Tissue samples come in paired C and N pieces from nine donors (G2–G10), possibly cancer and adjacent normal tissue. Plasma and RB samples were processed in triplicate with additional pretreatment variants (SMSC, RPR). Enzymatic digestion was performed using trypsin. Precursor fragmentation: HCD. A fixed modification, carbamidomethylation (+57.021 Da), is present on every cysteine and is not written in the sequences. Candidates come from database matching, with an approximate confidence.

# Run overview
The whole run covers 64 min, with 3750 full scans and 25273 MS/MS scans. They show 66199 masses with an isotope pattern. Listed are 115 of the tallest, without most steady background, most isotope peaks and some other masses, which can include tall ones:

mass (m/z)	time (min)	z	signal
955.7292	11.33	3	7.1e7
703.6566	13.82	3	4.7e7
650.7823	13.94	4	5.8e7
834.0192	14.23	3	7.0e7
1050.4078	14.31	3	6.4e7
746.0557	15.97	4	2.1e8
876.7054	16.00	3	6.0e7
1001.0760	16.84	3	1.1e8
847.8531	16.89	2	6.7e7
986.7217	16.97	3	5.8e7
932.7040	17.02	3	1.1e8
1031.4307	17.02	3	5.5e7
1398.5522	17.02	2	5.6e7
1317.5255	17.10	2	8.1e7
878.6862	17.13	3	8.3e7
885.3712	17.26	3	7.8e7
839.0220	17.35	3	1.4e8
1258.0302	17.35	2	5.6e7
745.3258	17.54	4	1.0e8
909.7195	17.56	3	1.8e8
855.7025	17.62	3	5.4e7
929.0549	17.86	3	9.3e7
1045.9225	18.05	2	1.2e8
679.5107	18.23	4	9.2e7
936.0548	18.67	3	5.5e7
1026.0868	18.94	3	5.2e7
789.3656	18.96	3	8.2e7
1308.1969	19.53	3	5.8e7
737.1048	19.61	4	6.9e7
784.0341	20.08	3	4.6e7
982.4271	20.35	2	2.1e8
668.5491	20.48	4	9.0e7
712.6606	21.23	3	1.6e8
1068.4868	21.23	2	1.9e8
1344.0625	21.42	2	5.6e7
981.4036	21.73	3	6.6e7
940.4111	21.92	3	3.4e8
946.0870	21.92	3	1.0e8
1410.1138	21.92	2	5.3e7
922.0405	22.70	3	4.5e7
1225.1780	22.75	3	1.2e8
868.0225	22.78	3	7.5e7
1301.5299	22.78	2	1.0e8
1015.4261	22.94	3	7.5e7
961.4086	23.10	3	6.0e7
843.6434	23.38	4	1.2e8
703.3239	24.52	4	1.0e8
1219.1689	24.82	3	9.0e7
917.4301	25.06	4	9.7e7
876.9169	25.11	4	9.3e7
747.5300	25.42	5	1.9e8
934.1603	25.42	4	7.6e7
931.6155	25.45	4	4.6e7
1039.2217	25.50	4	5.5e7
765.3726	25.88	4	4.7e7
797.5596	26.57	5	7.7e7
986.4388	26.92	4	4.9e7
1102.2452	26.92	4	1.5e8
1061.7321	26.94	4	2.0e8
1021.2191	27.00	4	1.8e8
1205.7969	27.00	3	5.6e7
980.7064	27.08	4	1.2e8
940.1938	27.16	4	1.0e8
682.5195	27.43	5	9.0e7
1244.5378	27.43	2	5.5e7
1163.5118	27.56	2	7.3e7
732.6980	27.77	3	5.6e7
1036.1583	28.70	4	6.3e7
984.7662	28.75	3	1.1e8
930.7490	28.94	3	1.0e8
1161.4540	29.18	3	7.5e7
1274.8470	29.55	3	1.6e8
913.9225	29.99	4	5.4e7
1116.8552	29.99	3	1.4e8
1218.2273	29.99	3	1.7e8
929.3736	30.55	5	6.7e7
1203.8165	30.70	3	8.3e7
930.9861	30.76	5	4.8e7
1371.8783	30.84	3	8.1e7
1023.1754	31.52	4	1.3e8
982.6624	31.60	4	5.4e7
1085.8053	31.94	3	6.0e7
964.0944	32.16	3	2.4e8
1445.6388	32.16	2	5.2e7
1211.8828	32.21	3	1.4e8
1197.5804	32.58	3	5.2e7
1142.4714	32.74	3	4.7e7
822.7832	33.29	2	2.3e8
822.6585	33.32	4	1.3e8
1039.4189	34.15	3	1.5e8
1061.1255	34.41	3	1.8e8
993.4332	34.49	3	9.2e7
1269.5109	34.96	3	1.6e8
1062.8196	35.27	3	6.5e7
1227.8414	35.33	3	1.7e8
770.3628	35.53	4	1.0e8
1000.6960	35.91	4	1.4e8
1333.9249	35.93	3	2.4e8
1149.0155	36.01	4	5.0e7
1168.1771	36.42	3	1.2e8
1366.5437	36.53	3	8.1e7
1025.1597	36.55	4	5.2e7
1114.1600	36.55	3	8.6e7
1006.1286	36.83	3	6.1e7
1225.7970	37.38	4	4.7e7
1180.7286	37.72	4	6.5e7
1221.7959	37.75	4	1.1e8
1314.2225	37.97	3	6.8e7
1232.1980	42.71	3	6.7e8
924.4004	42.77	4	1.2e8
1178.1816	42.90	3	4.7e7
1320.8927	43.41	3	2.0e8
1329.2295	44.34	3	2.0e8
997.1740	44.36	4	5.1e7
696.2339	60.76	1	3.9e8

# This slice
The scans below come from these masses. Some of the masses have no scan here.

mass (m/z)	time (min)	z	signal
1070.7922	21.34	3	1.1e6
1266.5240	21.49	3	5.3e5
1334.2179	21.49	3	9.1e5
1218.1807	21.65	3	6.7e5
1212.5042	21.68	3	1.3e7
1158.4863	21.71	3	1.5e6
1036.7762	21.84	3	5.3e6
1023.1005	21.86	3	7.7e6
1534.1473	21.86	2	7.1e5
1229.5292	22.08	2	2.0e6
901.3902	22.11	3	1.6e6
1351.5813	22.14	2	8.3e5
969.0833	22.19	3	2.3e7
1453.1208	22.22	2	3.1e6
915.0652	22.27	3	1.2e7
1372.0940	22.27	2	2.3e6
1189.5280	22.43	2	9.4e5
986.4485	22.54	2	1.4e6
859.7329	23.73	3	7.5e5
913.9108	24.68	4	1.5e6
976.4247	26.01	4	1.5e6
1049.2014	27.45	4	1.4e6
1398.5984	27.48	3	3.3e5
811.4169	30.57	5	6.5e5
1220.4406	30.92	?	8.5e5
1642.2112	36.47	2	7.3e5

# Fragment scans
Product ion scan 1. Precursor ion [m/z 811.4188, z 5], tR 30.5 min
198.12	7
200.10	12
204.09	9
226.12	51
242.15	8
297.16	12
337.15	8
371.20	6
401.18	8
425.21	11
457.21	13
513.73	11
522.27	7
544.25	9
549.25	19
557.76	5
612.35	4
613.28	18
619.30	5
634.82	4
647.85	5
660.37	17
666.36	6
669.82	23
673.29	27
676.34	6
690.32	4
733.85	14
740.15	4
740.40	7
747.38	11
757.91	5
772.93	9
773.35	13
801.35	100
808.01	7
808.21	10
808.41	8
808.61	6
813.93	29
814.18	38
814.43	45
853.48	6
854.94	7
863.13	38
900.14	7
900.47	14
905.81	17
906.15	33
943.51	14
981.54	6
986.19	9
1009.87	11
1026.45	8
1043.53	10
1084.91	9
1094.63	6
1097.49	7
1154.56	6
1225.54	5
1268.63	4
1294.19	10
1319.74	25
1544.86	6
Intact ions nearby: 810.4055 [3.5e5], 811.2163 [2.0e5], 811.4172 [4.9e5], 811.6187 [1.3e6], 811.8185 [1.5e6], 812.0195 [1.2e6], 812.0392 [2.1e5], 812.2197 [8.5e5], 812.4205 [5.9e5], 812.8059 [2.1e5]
Ion assignments: {"371.20": "y3 +SHK", "612.35": "y5 +LQ", "740.40": "y6 +Q", "853.48": "y7 +L", "981.54": "y8 +Q", "1094.63": "y9 +L", "1319.74": "y11 +PQ", "660.37": "y11 2+", "1544.86": "y13 +PQ", "772.93": "y13 2+", "1294.19": "y23 2+", "863.13": "y23 3+", "905.81": "y24 3+ +Q", "943.51": "y25 3+ +L", "986.19": "y26 3+ +Q", "1009.87": "y27 3+ +A", "1084.91": "y29 3+ +PQ", "457.21": "b4", "544.25": "b5 +S", "673.29": "b6 +E", "337.15": "b6 2+", "801.35": "b7 +Q", "401.18": "b7 2+", "1026.45": "b9 +PQ", "513.73": "b9 2+", "1097.49": "b10 +A", "549.25": "b10 2+", "1225.54": "b11 +Q", "613.28": "b11 2+", "669.82": "b12 2+ +L", "733.85": "b13 2+ +Q", "773.35": "a7", "808.01": "precursor-NH3 5+", "198.12": "internal-QP-CO", "200.10": "internal-QA", "226.12": "internal-QP", "242.15": "internal-QL", "297.16": "internal-PQA", "425.21": "internal-QPQA", "522.27": "internal-PAQPQ", "666.36": "internal-PQAQLQ", "676.34": "internal-PEAQLH", "808.21": "precursor-NH3 5+ M+1", "808.41": "precursor-NH3 5+ M+2", "808.61": "precursor-NH3 5+ M+3", "906.15": "y24 3+ M+1"}
Suggested sequence: RGQDSEQPQAQLQPEAQLHAPAQPQPQLQLQLQSHK
How sure: fairly confident, 90%
Alternative assignments: none

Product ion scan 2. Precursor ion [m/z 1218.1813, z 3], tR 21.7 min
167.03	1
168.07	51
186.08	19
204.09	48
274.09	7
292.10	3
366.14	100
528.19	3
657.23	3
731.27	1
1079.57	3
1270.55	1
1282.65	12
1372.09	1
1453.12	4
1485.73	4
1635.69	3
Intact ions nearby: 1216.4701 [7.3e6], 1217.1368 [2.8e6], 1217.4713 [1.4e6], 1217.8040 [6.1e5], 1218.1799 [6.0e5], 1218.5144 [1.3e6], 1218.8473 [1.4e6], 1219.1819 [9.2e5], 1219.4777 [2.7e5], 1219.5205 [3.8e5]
Ion assignments: no assignments
Suggested sequence: no reliable match

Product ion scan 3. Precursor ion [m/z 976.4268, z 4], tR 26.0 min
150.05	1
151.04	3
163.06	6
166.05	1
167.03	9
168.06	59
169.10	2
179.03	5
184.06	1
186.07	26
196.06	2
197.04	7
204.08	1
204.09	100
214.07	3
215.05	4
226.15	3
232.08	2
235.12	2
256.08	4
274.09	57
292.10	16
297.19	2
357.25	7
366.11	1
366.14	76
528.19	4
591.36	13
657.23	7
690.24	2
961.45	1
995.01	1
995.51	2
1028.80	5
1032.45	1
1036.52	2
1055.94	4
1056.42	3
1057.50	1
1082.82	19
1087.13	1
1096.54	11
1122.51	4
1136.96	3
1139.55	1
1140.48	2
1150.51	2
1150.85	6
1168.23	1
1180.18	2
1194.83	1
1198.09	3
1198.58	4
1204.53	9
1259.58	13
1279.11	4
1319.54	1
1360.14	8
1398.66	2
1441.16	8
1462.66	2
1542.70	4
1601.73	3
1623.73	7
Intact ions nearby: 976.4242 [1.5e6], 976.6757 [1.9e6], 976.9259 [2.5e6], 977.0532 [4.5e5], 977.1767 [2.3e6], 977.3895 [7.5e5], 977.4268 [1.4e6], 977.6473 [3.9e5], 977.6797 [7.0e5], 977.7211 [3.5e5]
Ion assignments: {"357.25": "y3 +PIK", "591.36": "y5 +PH", "169.10": "b2 +AP", "297.19": "b3 +K", "1398.66": "b13", "168.06": "oxonium HexNAc-2H2O", "186.07": "oxonium HexNAc-H2O", "204.09": "oxonium HexNAc", "274.09": "oxonium NeuAc-H2O", "292.10": "oxonium NeuAc", "366.14": "oxonium HexHexNAc", "528.19": "oxonium Hex2HexNAc", "657.23": "oxonium HexHexNAcNeuAc", "995.01": "Y0 2+", "1096.54": "Y1 2+", "1198.09": "Y2 2+", "1279.11": "Y3 2+", "1360.14": "Y4 2+", "1441.16": "Y5 2+", "226.15": "internal-PK", "235.12": "internal-PH", "995.51": "Y0 2+ M+1", "1198.58": "Y2 2+ M+1"}
Suggested sequence: APKPVEMVEN(HexNAc4Hex5NeuAc1)STDPHPIK
How sure: fairly confident, 90%
Alternative assignments: none

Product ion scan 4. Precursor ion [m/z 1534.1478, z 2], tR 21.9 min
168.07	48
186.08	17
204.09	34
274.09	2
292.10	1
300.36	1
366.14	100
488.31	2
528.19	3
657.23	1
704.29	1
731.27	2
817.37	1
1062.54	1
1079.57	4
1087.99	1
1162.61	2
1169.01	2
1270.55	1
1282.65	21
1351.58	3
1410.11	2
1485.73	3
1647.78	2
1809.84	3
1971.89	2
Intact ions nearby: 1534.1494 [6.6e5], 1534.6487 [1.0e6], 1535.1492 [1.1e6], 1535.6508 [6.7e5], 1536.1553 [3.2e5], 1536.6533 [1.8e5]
Ion assignments: no assignments
Suggested sequence: not identified

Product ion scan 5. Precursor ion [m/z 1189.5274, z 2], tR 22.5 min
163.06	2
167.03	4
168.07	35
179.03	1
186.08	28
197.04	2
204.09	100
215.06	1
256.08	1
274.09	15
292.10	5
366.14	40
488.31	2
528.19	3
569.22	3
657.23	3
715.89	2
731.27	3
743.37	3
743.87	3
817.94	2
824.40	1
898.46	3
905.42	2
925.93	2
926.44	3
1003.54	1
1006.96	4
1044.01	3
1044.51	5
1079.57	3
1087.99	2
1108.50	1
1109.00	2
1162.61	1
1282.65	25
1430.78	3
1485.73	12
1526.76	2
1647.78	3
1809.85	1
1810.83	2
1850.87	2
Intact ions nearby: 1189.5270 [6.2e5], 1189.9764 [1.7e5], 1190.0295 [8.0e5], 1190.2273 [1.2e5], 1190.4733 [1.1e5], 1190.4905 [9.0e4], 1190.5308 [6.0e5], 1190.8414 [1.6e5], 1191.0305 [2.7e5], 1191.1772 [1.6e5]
Ion assignments: no assignments
Suggested sequence: unidentified

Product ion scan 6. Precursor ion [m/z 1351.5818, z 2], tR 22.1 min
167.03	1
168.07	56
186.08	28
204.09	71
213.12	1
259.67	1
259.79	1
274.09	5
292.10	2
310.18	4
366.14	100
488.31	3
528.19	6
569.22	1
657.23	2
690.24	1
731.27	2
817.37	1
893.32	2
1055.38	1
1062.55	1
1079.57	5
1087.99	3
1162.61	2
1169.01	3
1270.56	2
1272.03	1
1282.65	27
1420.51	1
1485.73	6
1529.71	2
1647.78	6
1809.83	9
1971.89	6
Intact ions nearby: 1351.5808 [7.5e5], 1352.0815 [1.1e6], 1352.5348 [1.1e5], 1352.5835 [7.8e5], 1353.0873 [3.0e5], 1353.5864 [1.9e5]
Ion assignments: no assignments
Suggested sequence: unidentified

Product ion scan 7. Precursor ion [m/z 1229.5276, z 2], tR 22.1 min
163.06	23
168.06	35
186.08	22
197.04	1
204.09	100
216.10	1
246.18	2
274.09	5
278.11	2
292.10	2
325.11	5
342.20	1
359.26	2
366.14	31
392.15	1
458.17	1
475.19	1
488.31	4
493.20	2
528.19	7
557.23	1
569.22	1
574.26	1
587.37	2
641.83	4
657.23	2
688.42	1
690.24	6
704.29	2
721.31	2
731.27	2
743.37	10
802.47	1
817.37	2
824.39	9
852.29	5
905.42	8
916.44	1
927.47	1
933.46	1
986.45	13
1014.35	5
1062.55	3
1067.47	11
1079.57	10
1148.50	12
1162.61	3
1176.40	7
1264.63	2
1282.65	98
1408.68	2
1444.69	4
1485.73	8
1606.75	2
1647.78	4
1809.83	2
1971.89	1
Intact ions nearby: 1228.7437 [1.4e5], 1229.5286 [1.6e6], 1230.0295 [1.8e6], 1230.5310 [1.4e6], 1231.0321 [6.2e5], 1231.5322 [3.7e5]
Ion assignments: {"246.18": "y2 +VK", "359.26": "y3 +I", "488.31": "y4 +E", "587.37": "y5 +V", "688.42": "y6 +T", "802.47": "y7 +N", "278.11": "b2 +YN", "392.15": "b3 +N", "493.20": "b4 +T", "721.31": "b6 +VE", "933.46": "b8 +IV", "475.19": "b4-H2O", "574.26": "b5-H2O", "704.29": "b6-NH3", "817.37": "b7-NH3", "916.44": "b8-NH3", "168.06": "oxonium HexNAc-2H2O", "186.08": "oxonium HexNAc-H2O", "204.09": "oxonium HexNAc", "366.14": "oxonium HexHexNAc", "528.19": "oxonium Hex2HexNAc", "641.83": "Y1 2+", "743.37": "Y2 2+", "824.39": "Y3 2+", "905.42": "Y4 2+", "986.45": "Y5 2+", "1079.57": "Y0", "1282.65": "Y1", "1485.73": "Y2", "1647.78": "Y3", "1809.83": "Y4", "1971.89": "Y5", "216.10": "internal-NT", "342.20": "internal-VEI"}
Suggested sequence: YNNTVEIVK with an N-glycan of about 1378 Da, composition not settled
How sure: fairly confident, 90%
Alternative assignments: none

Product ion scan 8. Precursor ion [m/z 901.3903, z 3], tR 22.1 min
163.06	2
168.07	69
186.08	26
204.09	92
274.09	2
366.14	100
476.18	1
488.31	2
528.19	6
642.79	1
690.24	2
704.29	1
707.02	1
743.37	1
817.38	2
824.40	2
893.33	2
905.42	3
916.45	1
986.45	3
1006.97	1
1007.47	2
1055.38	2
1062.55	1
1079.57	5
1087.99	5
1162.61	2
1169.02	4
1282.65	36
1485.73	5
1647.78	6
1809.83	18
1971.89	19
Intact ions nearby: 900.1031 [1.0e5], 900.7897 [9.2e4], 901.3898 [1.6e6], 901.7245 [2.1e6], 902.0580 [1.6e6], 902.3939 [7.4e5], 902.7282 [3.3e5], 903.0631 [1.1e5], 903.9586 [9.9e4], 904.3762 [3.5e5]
Ion assignments: no assignments
Suggested sequence: unassigned

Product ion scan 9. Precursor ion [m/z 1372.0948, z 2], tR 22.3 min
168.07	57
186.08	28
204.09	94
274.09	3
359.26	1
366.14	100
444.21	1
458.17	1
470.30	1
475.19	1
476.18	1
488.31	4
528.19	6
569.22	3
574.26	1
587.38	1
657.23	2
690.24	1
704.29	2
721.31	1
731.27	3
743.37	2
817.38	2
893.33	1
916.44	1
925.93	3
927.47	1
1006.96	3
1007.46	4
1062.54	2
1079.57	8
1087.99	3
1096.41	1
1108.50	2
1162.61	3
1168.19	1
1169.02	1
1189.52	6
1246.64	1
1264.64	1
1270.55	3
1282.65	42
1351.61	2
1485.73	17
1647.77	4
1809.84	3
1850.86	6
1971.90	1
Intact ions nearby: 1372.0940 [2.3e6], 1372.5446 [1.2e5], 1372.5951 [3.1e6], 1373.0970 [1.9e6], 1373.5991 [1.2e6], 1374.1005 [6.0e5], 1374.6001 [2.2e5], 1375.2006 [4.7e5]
Ion assignments: {"359.26": "y3 +IVK", "488.31": "y4 +E", "587.38": "y5 +V", "721.31": "b6", "470.30": "y4-H2O", "475.19": "b4-H2O", "476.18": "b4-NH3", "574.26": "b5-H2O", "704.29": "b6-NH3", "817.38": "b7-NH3", "916.44": "b8-NH3", "168.07": "oxonium HexNAc-2H2O", "186.08": "oxonium HexNAc-H2O", "204.09": "oxonium HexNAc", "366.14": "oxonium HexHexNAc", "528.19": "oxonium Hex2HexNAc", "743.37": "Y2 2+", "1079.57": "Y0", "1282.65": "Y1", "1485.73": "Y2", "1647.77": "Y3", "1809.84": "Y4", "1971.90": "Y5", "444.21": "internal-NTVE"}
Suggested sequence: YN(HexNAc5Hex4)NTVEIVK
How sure: fairly confident, 90%
Alternative assignments: none

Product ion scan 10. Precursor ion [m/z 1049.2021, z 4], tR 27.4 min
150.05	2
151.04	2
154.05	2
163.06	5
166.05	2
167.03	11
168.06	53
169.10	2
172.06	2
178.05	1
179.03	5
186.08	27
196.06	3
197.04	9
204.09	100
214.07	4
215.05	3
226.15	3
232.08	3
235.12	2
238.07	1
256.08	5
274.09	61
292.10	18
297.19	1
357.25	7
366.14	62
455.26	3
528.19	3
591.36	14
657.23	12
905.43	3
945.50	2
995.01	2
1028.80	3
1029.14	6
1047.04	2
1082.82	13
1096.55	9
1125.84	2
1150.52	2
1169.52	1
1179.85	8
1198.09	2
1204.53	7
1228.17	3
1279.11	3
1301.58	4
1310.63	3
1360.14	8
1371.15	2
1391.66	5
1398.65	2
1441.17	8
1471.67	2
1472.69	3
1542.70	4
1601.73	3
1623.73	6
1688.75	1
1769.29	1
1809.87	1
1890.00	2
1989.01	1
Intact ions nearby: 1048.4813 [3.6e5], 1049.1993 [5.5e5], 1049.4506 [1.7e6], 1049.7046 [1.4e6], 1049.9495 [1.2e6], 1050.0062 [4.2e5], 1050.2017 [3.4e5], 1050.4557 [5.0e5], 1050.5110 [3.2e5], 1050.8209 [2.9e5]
Ion assignments: {"357.25": "y3 +PIK", "591.36": "y5 +PH", "169.10": "b2 +AP", "297.19": "b3 +K", "1398.65": "b13", "168.06": "oxonium HexNAc-2H2O", "186.08": "oxonium HexNAc-H2O", "204.09": "oxonium HexNAc", "274.09": "oxonium NeuAc-H2O", "292.10": "oxonium NeuAc", "366.14": "oxonium HexHexNAc", "528.19": "oxonium Hex2HexNAc", "657.23": "oxonium HexHexNAcNeuAc", "995.01": "Y0 2+", "1096.55": "Y1 2+", "1198.09": "Y2 2+", "1279.11": "Y3 2+", "1360.14": "Y4 2+", "1441.17": "Y5 2+", "1989.01": "Y0", "226.15": "internal-PK", "235.12": "internal-PH"}
Suggested sequence: APKPVEMVEN(HexNAc4Hex5NeuAc2)STDPHPIK
How sure: fairly confident, 90%
Alternative assignments: none

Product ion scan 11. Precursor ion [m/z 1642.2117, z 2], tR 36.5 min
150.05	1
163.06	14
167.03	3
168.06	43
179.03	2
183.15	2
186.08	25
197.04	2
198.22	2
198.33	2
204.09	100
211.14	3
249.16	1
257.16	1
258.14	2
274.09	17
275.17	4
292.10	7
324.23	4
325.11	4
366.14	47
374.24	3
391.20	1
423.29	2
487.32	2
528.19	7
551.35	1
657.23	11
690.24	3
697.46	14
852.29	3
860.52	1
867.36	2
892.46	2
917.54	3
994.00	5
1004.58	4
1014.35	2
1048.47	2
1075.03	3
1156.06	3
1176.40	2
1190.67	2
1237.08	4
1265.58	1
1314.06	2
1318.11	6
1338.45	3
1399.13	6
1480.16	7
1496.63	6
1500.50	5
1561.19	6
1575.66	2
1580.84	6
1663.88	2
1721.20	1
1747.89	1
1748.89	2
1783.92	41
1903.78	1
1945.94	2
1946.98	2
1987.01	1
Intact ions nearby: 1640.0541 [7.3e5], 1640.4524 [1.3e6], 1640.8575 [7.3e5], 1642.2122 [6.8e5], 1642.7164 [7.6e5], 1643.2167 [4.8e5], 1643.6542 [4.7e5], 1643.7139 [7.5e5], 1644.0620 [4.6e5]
Ion assignments: {"275.17": "y2 +QK", "374.24": "y3 +V", "487.32": "y4 +L", "697.46": "y6 +PL", "860.52": "y7 +Y", "917.54": "y8 +G", "1004.58": "y9 +S", "391.20": "b3 +IYN", "257.16": "y2-H2O", "258.14": "y2-NH3", "867.36": "b7-NH3", "249.16": "a2", "168.06": "oxonium HexNAc-2H2O", "186.08": "oxonium HexNAc-H2O", "204.09": "oxonium HexNAc", "366.14": "oxonium HexHexNAc", "528.19": "oxonium Hex2HexNAc", "892.46": "Y1 2+", "994.00": "Y2 2+", "1075.03": "Y3 2+", "1156.06": "Y4 2+", "1237.08": "Y5 2+", "1580.84": "Y0", "1783.92": "Y1", "1987.01": "Y2", "183.15": "internal-PL-CO", "211.14": "internal-PL", "324.23": "internal-PLL", "423.29": "internal-PLLV", "551.35": "internal-PLLVQ"}
Suggested sequence: IYNWSGYPLLVQK with an N-glycan of about 1703 Da, composition not settled
How sure: fairly confident, 90%
Alternative assignments: none

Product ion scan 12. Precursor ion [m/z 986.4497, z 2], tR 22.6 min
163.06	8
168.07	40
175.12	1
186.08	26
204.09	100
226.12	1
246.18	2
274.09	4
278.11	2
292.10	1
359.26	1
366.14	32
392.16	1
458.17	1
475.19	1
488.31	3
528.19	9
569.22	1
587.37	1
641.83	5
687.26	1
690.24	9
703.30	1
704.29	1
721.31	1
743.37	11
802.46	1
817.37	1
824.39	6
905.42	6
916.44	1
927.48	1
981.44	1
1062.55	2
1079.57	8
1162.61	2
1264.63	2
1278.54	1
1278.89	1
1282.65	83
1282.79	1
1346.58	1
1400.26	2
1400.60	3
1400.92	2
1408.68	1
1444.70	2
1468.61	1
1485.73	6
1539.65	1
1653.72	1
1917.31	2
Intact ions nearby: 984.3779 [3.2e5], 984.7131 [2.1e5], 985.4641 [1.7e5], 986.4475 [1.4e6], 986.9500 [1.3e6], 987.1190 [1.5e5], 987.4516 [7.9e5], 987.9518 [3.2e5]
Ion assignments: {"246.18": "y2 +VK", "359.26": "y3 +I", "488.31": "y4 +E", "587.37": "y5 +V", "802.46": "y7 +NT", "278.11": "b2 +YN", "392.16": "b3 +N", "721.31": "b6 +TVE", "475.19": "b4-H2O", "703.30": "b6-H2O", "704.29": "b6-NH3", "817.37": "b7-NH3", "916.44": "b8-NH3", "168.07": "oxonium HexNAc-2H2O", "186.08": "oxonium HexNAc-H2O", "204.09": "oxonium HexNAc", "366.14": "oxonium HexHexNAc", "528.19": "oxonium Hex2HexNAc", "641.83": "Y1 2+", "743.37": "Y2 2+", "824.39": "Y3 2+", "905.42": "Y4 2+", "1079.57": "Y0", "1282.65": "Y1", "1485.73": "Y2"}
Suggested sequence: YNNTVEIVK plus an N-glycan near 892 Da; its composition is open
How sure: fairly confident, 90%
Alternative assignments: none

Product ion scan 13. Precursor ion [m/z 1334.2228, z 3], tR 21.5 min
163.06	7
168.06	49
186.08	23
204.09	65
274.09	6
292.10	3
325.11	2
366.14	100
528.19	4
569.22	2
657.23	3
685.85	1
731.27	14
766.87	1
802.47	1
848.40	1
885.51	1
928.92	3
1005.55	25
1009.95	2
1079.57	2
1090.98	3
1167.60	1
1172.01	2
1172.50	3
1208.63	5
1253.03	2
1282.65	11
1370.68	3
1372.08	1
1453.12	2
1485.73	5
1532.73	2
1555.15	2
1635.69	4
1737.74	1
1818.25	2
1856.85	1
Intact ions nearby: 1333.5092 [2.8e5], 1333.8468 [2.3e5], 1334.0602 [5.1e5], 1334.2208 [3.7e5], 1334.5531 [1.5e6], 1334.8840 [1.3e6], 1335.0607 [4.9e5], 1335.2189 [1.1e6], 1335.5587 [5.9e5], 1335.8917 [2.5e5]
Ion assignments: no assignments
Suggested sequence: not identified

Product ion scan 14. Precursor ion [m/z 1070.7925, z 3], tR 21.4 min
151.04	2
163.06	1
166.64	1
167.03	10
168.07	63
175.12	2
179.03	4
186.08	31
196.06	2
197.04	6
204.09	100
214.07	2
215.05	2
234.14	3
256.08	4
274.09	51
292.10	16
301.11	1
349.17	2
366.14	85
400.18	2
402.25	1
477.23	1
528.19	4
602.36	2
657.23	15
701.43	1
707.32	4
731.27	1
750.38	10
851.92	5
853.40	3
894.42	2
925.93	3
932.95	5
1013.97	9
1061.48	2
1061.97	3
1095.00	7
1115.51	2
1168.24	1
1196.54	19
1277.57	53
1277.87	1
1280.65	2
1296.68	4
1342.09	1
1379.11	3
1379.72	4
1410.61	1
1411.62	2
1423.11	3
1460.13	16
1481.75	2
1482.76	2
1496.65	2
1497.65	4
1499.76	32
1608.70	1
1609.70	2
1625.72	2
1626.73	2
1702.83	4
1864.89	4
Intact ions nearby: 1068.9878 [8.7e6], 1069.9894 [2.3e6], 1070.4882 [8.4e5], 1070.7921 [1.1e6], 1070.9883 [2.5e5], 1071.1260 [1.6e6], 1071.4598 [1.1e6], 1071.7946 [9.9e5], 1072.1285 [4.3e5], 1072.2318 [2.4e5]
Ion assignments: {"175.12": "y1 +R", "402.25": "y3 +VQ", "602.36": "y5 +TV", "701.43": "y6 +V", "168.07": "oxonium HexNAc-2H2O", "186.08": "oxonium HexNAc-H2O", "204.09": "oxonium HexNAc", "274.09": "oxonium NeuAc-H2O", "292.10": "oxonium NeuAc", "366.14": "oxonium HexHexNAc", "528.19": "oxonium Hex2HexNAc", "657.23": "oxonium HexHexNAcNeuAc", "750.38": "Y1 2+", "851.92": "Y2 2+", "932.95": "Y3 2+", "1013.97": "Y4 2+", "1095.00": "Y5 2+", "1296.68": "Y0", "1499.76": "Y1", "1702.83": "Y2", "1864.89": "Y3"}
Suggested sequence: WTGHN(HexNAc4Hex5NeuAc1)VTVVQR
How sure: fairly confident, 90%
Alternative assignments: none

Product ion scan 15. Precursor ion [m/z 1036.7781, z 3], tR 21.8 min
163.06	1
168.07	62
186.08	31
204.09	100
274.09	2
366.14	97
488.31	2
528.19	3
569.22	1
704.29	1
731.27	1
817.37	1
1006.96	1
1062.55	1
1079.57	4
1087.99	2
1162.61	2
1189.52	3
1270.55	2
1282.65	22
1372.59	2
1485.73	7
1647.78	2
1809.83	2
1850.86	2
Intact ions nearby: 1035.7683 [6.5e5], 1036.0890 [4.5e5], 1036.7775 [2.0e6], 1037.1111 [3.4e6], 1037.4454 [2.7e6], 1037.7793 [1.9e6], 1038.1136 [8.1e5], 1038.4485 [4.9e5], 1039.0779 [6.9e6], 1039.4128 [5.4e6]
Ion assignments: no assignments
Suggested sequence: unassigned

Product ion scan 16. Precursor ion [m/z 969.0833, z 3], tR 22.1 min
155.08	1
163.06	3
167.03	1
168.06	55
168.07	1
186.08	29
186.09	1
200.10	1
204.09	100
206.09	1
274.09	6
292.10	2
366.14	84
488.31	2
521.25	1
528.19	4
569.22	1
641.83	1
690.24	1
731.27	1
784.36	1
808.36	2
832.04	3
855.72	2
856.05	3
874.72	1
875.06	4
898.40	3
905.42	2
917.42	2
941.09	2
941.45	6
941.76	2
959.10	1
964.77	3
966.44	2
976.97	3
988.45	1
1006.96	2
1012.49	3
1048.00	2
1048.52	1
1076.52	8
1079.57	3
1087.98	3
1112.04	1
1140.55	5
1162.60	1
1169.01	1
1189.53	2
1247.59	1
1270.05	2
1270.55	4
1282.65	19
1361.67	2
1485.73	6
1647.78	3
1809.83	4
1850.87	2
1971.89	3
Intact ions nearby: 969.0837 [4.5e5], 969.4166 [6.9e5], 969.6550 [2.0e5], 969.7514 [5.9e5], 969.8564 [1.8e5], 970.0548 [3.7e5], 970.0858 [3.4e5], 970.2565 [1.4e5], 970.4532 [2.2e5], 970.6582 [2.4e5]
Ion assignments: no assignments
Suggested sequence: no peptide assigned

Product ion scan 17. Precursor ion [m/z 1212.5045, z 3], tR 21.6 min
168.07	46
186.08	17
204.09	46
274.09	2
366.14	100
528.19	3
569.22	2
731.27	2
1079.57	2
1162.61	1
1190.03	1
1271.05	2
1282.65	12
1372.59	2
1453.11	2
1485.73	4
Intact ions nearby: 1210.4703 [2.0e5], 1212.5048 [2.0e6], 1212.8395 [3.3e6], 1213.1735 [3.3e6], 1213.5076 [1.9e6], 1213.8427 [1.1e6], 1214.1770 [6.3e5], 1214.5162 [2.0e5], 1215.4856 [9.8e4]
Ion assignments: no assignments
Suggested sequence: unassigned

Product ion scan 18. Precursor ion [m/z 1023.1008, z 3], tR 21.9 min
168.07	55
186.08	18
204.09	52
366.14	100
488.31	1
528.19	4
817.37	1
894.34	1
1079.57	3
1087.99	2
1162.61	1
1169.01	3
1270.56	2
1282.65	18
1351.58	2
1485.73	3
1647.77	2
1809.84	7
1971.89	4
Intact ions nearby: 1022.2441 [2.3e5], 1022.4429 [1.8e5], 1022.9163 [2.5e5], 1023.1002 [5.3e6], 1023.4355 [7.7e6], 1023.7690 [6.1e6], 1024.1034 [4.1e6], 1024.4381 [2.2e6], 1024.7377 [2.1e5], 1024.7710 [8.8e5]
Ion assignments: no assignments
Suggested sequence: no confident match

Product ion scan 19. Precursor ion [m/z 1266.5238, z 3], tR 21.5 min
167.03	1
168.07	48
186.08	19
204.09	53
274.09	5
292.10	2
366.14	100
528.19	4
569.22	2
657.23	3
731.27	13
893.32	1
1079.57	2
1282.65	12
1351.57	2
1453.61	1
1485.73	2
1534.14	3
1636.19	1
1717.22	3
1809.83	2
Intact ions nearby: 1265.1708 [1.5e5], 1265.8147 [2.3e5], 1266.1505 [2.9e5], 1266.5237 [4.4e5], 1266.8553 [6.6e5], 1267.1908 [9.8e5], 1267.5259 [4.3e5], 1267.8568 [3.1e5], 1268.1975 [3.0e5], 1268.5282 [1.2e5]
Ion assignments: no assignments
Suggested sequence: no peptide assigned

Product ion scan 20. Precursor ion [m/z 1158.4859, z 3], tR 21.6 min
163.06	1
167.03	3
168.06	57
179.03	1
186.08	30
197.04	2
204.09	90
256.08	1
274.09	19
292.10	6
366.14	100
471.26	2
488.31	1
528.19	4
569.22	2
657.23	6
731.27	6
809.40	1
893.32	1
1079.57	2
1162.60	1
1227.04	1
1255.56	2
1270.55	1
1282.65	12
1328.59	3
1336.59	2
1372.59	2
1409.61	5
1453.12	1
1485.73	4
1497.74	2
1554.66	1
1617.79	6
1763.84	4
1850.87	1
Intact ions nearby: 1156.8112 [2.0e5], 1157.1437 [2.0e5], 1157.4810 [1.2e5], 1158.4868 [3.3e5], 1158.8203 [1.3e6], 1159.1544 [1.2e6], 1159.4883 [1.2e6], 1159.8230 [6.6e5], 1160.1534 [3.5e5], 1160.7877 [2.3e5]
Ion assignments: no assignments
Suggested sequence: not identified

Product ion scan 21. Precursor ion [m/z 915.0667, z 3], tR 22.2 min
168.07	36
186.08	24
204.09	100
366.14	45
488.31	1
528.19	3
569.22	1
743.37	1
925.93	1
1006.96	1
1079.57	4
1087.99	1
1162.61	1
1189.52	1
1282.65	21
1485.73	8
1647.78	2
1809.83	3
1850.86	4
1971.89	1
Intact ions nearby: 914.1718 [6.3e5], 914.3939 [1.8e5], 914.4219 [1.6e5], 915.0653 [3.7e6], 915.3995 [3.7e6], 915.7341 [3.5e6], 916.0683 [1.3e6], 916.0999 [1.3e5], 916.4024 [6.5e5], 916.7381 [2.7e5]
Ion assignments: no assignments
Suggested sequence: unidentified

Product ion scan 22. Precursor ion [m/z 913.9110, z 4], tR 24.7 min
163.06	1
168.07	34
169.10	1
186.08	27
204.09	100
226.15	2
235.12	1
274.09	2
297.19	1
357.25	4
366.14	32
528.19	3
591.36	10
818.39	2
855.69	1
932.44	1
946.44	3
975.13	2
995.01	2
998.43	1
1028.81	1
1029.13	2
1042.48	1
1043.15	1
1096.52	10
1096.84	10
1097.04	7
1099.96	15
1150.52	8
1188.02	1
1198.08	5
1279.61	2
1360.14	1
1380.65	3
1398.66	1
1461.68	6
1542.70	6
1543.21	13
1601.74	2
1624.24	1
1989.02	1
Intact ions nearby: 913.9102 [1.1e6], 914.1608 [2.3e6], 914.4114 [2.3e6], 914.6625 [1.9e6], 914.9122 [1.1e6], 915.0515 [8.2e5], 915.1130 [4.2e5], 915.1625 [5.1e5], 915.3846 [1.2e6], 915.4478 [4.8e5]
Ion assignments: {"357.25": "y3 +PIK", "591.36": "y5 +PH", "169.10": "b2 +AP", "297.19": "b3 +K", "1398.66": "b13", "1380.65": "b13-H2O", "168.07": "oxonium HexNAc-2H2O", "186.08": "oxonium HexNAc-H2O", "204.09": "oxonium HexNAc", "366.14": "oxonium HexHexNAc", "528.19": "oxonium Hex2HexNAc", "995.01": "Y0 2+", "1198.08": "Y2 2+", "1360.14": "Y4 2+", "1989.02": "Y0", "226.15": "internal-PK", "235.12": "internal-PH"}
Suggested sequence: APKPVEMVEN(HexNAc5Hex4)STDPHPIK
How sure: fairly confident, 90%
Alternative assignments: none

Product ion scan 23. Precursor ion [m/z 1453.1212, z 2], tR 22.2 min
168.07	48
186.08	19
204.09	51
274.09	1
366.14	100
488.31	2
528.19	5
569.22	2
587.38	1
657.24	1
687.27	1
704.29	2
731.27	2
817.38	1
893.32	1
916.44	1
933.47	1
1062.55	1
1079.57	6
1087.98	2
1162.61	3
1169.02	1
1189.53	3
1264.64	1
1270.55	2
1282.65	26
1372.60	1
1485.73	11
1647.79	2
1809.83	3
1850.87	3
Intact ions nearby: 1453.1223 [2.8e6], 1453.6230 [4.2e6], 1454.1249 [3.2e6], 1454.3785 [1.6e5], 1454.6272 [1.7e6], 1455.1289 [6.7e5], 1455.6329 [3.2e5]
Ion assignments: {"488.31": "y4", "587.38": "y5 +V", "933.47": "b8", "704.29": "b6-NH3", "817.38": "b7-NH3", "916.44": "b8-NH3", "168.07": "oxonium HexNAc-2H2O", "186.08": "oxonium HexNAc-H2O", "204.09": "oxonium HexNAc", "366.14": "oxonium HexHexNAc", "528.19": "oxonium Hex2HexNAc", "1079.57": "Y0", "1282.65": "Y1", "1485.73": "Y2", "1647.79": "Y3", "1809.83": "Y4"}
Suggested sequence: YN(HexNAc5Hex5)NTVEIVK
How sure: fairly confident, 90%
Alternative assignments: none

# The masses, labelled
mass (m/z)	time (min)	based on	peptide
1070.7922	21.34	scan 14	WTGHN(HexNAc4Hex5NeuAc1)VTVVQR
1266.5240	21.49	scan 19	unknown
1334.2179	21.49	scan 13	unknown
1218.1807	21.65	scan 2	unknown
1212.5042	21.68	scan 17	unknown
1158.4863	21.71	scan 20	unknown
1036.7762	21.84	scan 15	unknown
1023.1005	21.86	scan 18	unknown
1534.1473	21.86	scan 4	unknown
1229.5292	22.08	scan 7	YNNTVEIVK plus an N-glycan near 1378 Da; its composition is open
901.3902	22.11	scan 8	unknown
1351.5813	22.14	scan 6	unknown
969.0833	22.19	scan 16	unknown
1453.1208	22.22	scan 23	YN(HexNAc5Hex5)NTVEIVK
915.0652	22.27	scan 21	unknown
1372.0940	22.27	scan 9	YN(HexNAc5Hex4)NTVEIVK
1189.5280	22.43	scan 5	unknown
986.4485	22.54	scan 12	YNNTVEIVK with an N-glycan of about 892 Da, composition not settled
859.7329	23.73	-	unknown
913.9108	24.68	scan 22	APKPVEMVEN(HexNAc5Hex4)STDPHPIK
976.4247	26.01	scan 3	APKPVEMVEN(HexNAc4Hex5NeuAc1)STDPHPIK
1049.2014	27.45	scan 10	APKPVEMVEN(HexNAc4Hex5NeuAc2)STDPHPIK
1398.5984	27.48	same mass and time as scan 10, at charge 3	APKPVEMVEN(HexNAc4Hex5NeuAc2)STDPHPIK
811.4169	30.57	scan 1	RGQDSEQPQAQLQPEAQLHAPAQPQPQLQLQLQSHK
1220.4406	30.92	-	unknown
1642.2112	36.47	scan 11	IYNWSGYPLLVQK plus an N-glycan near 1703 Da; its composition is open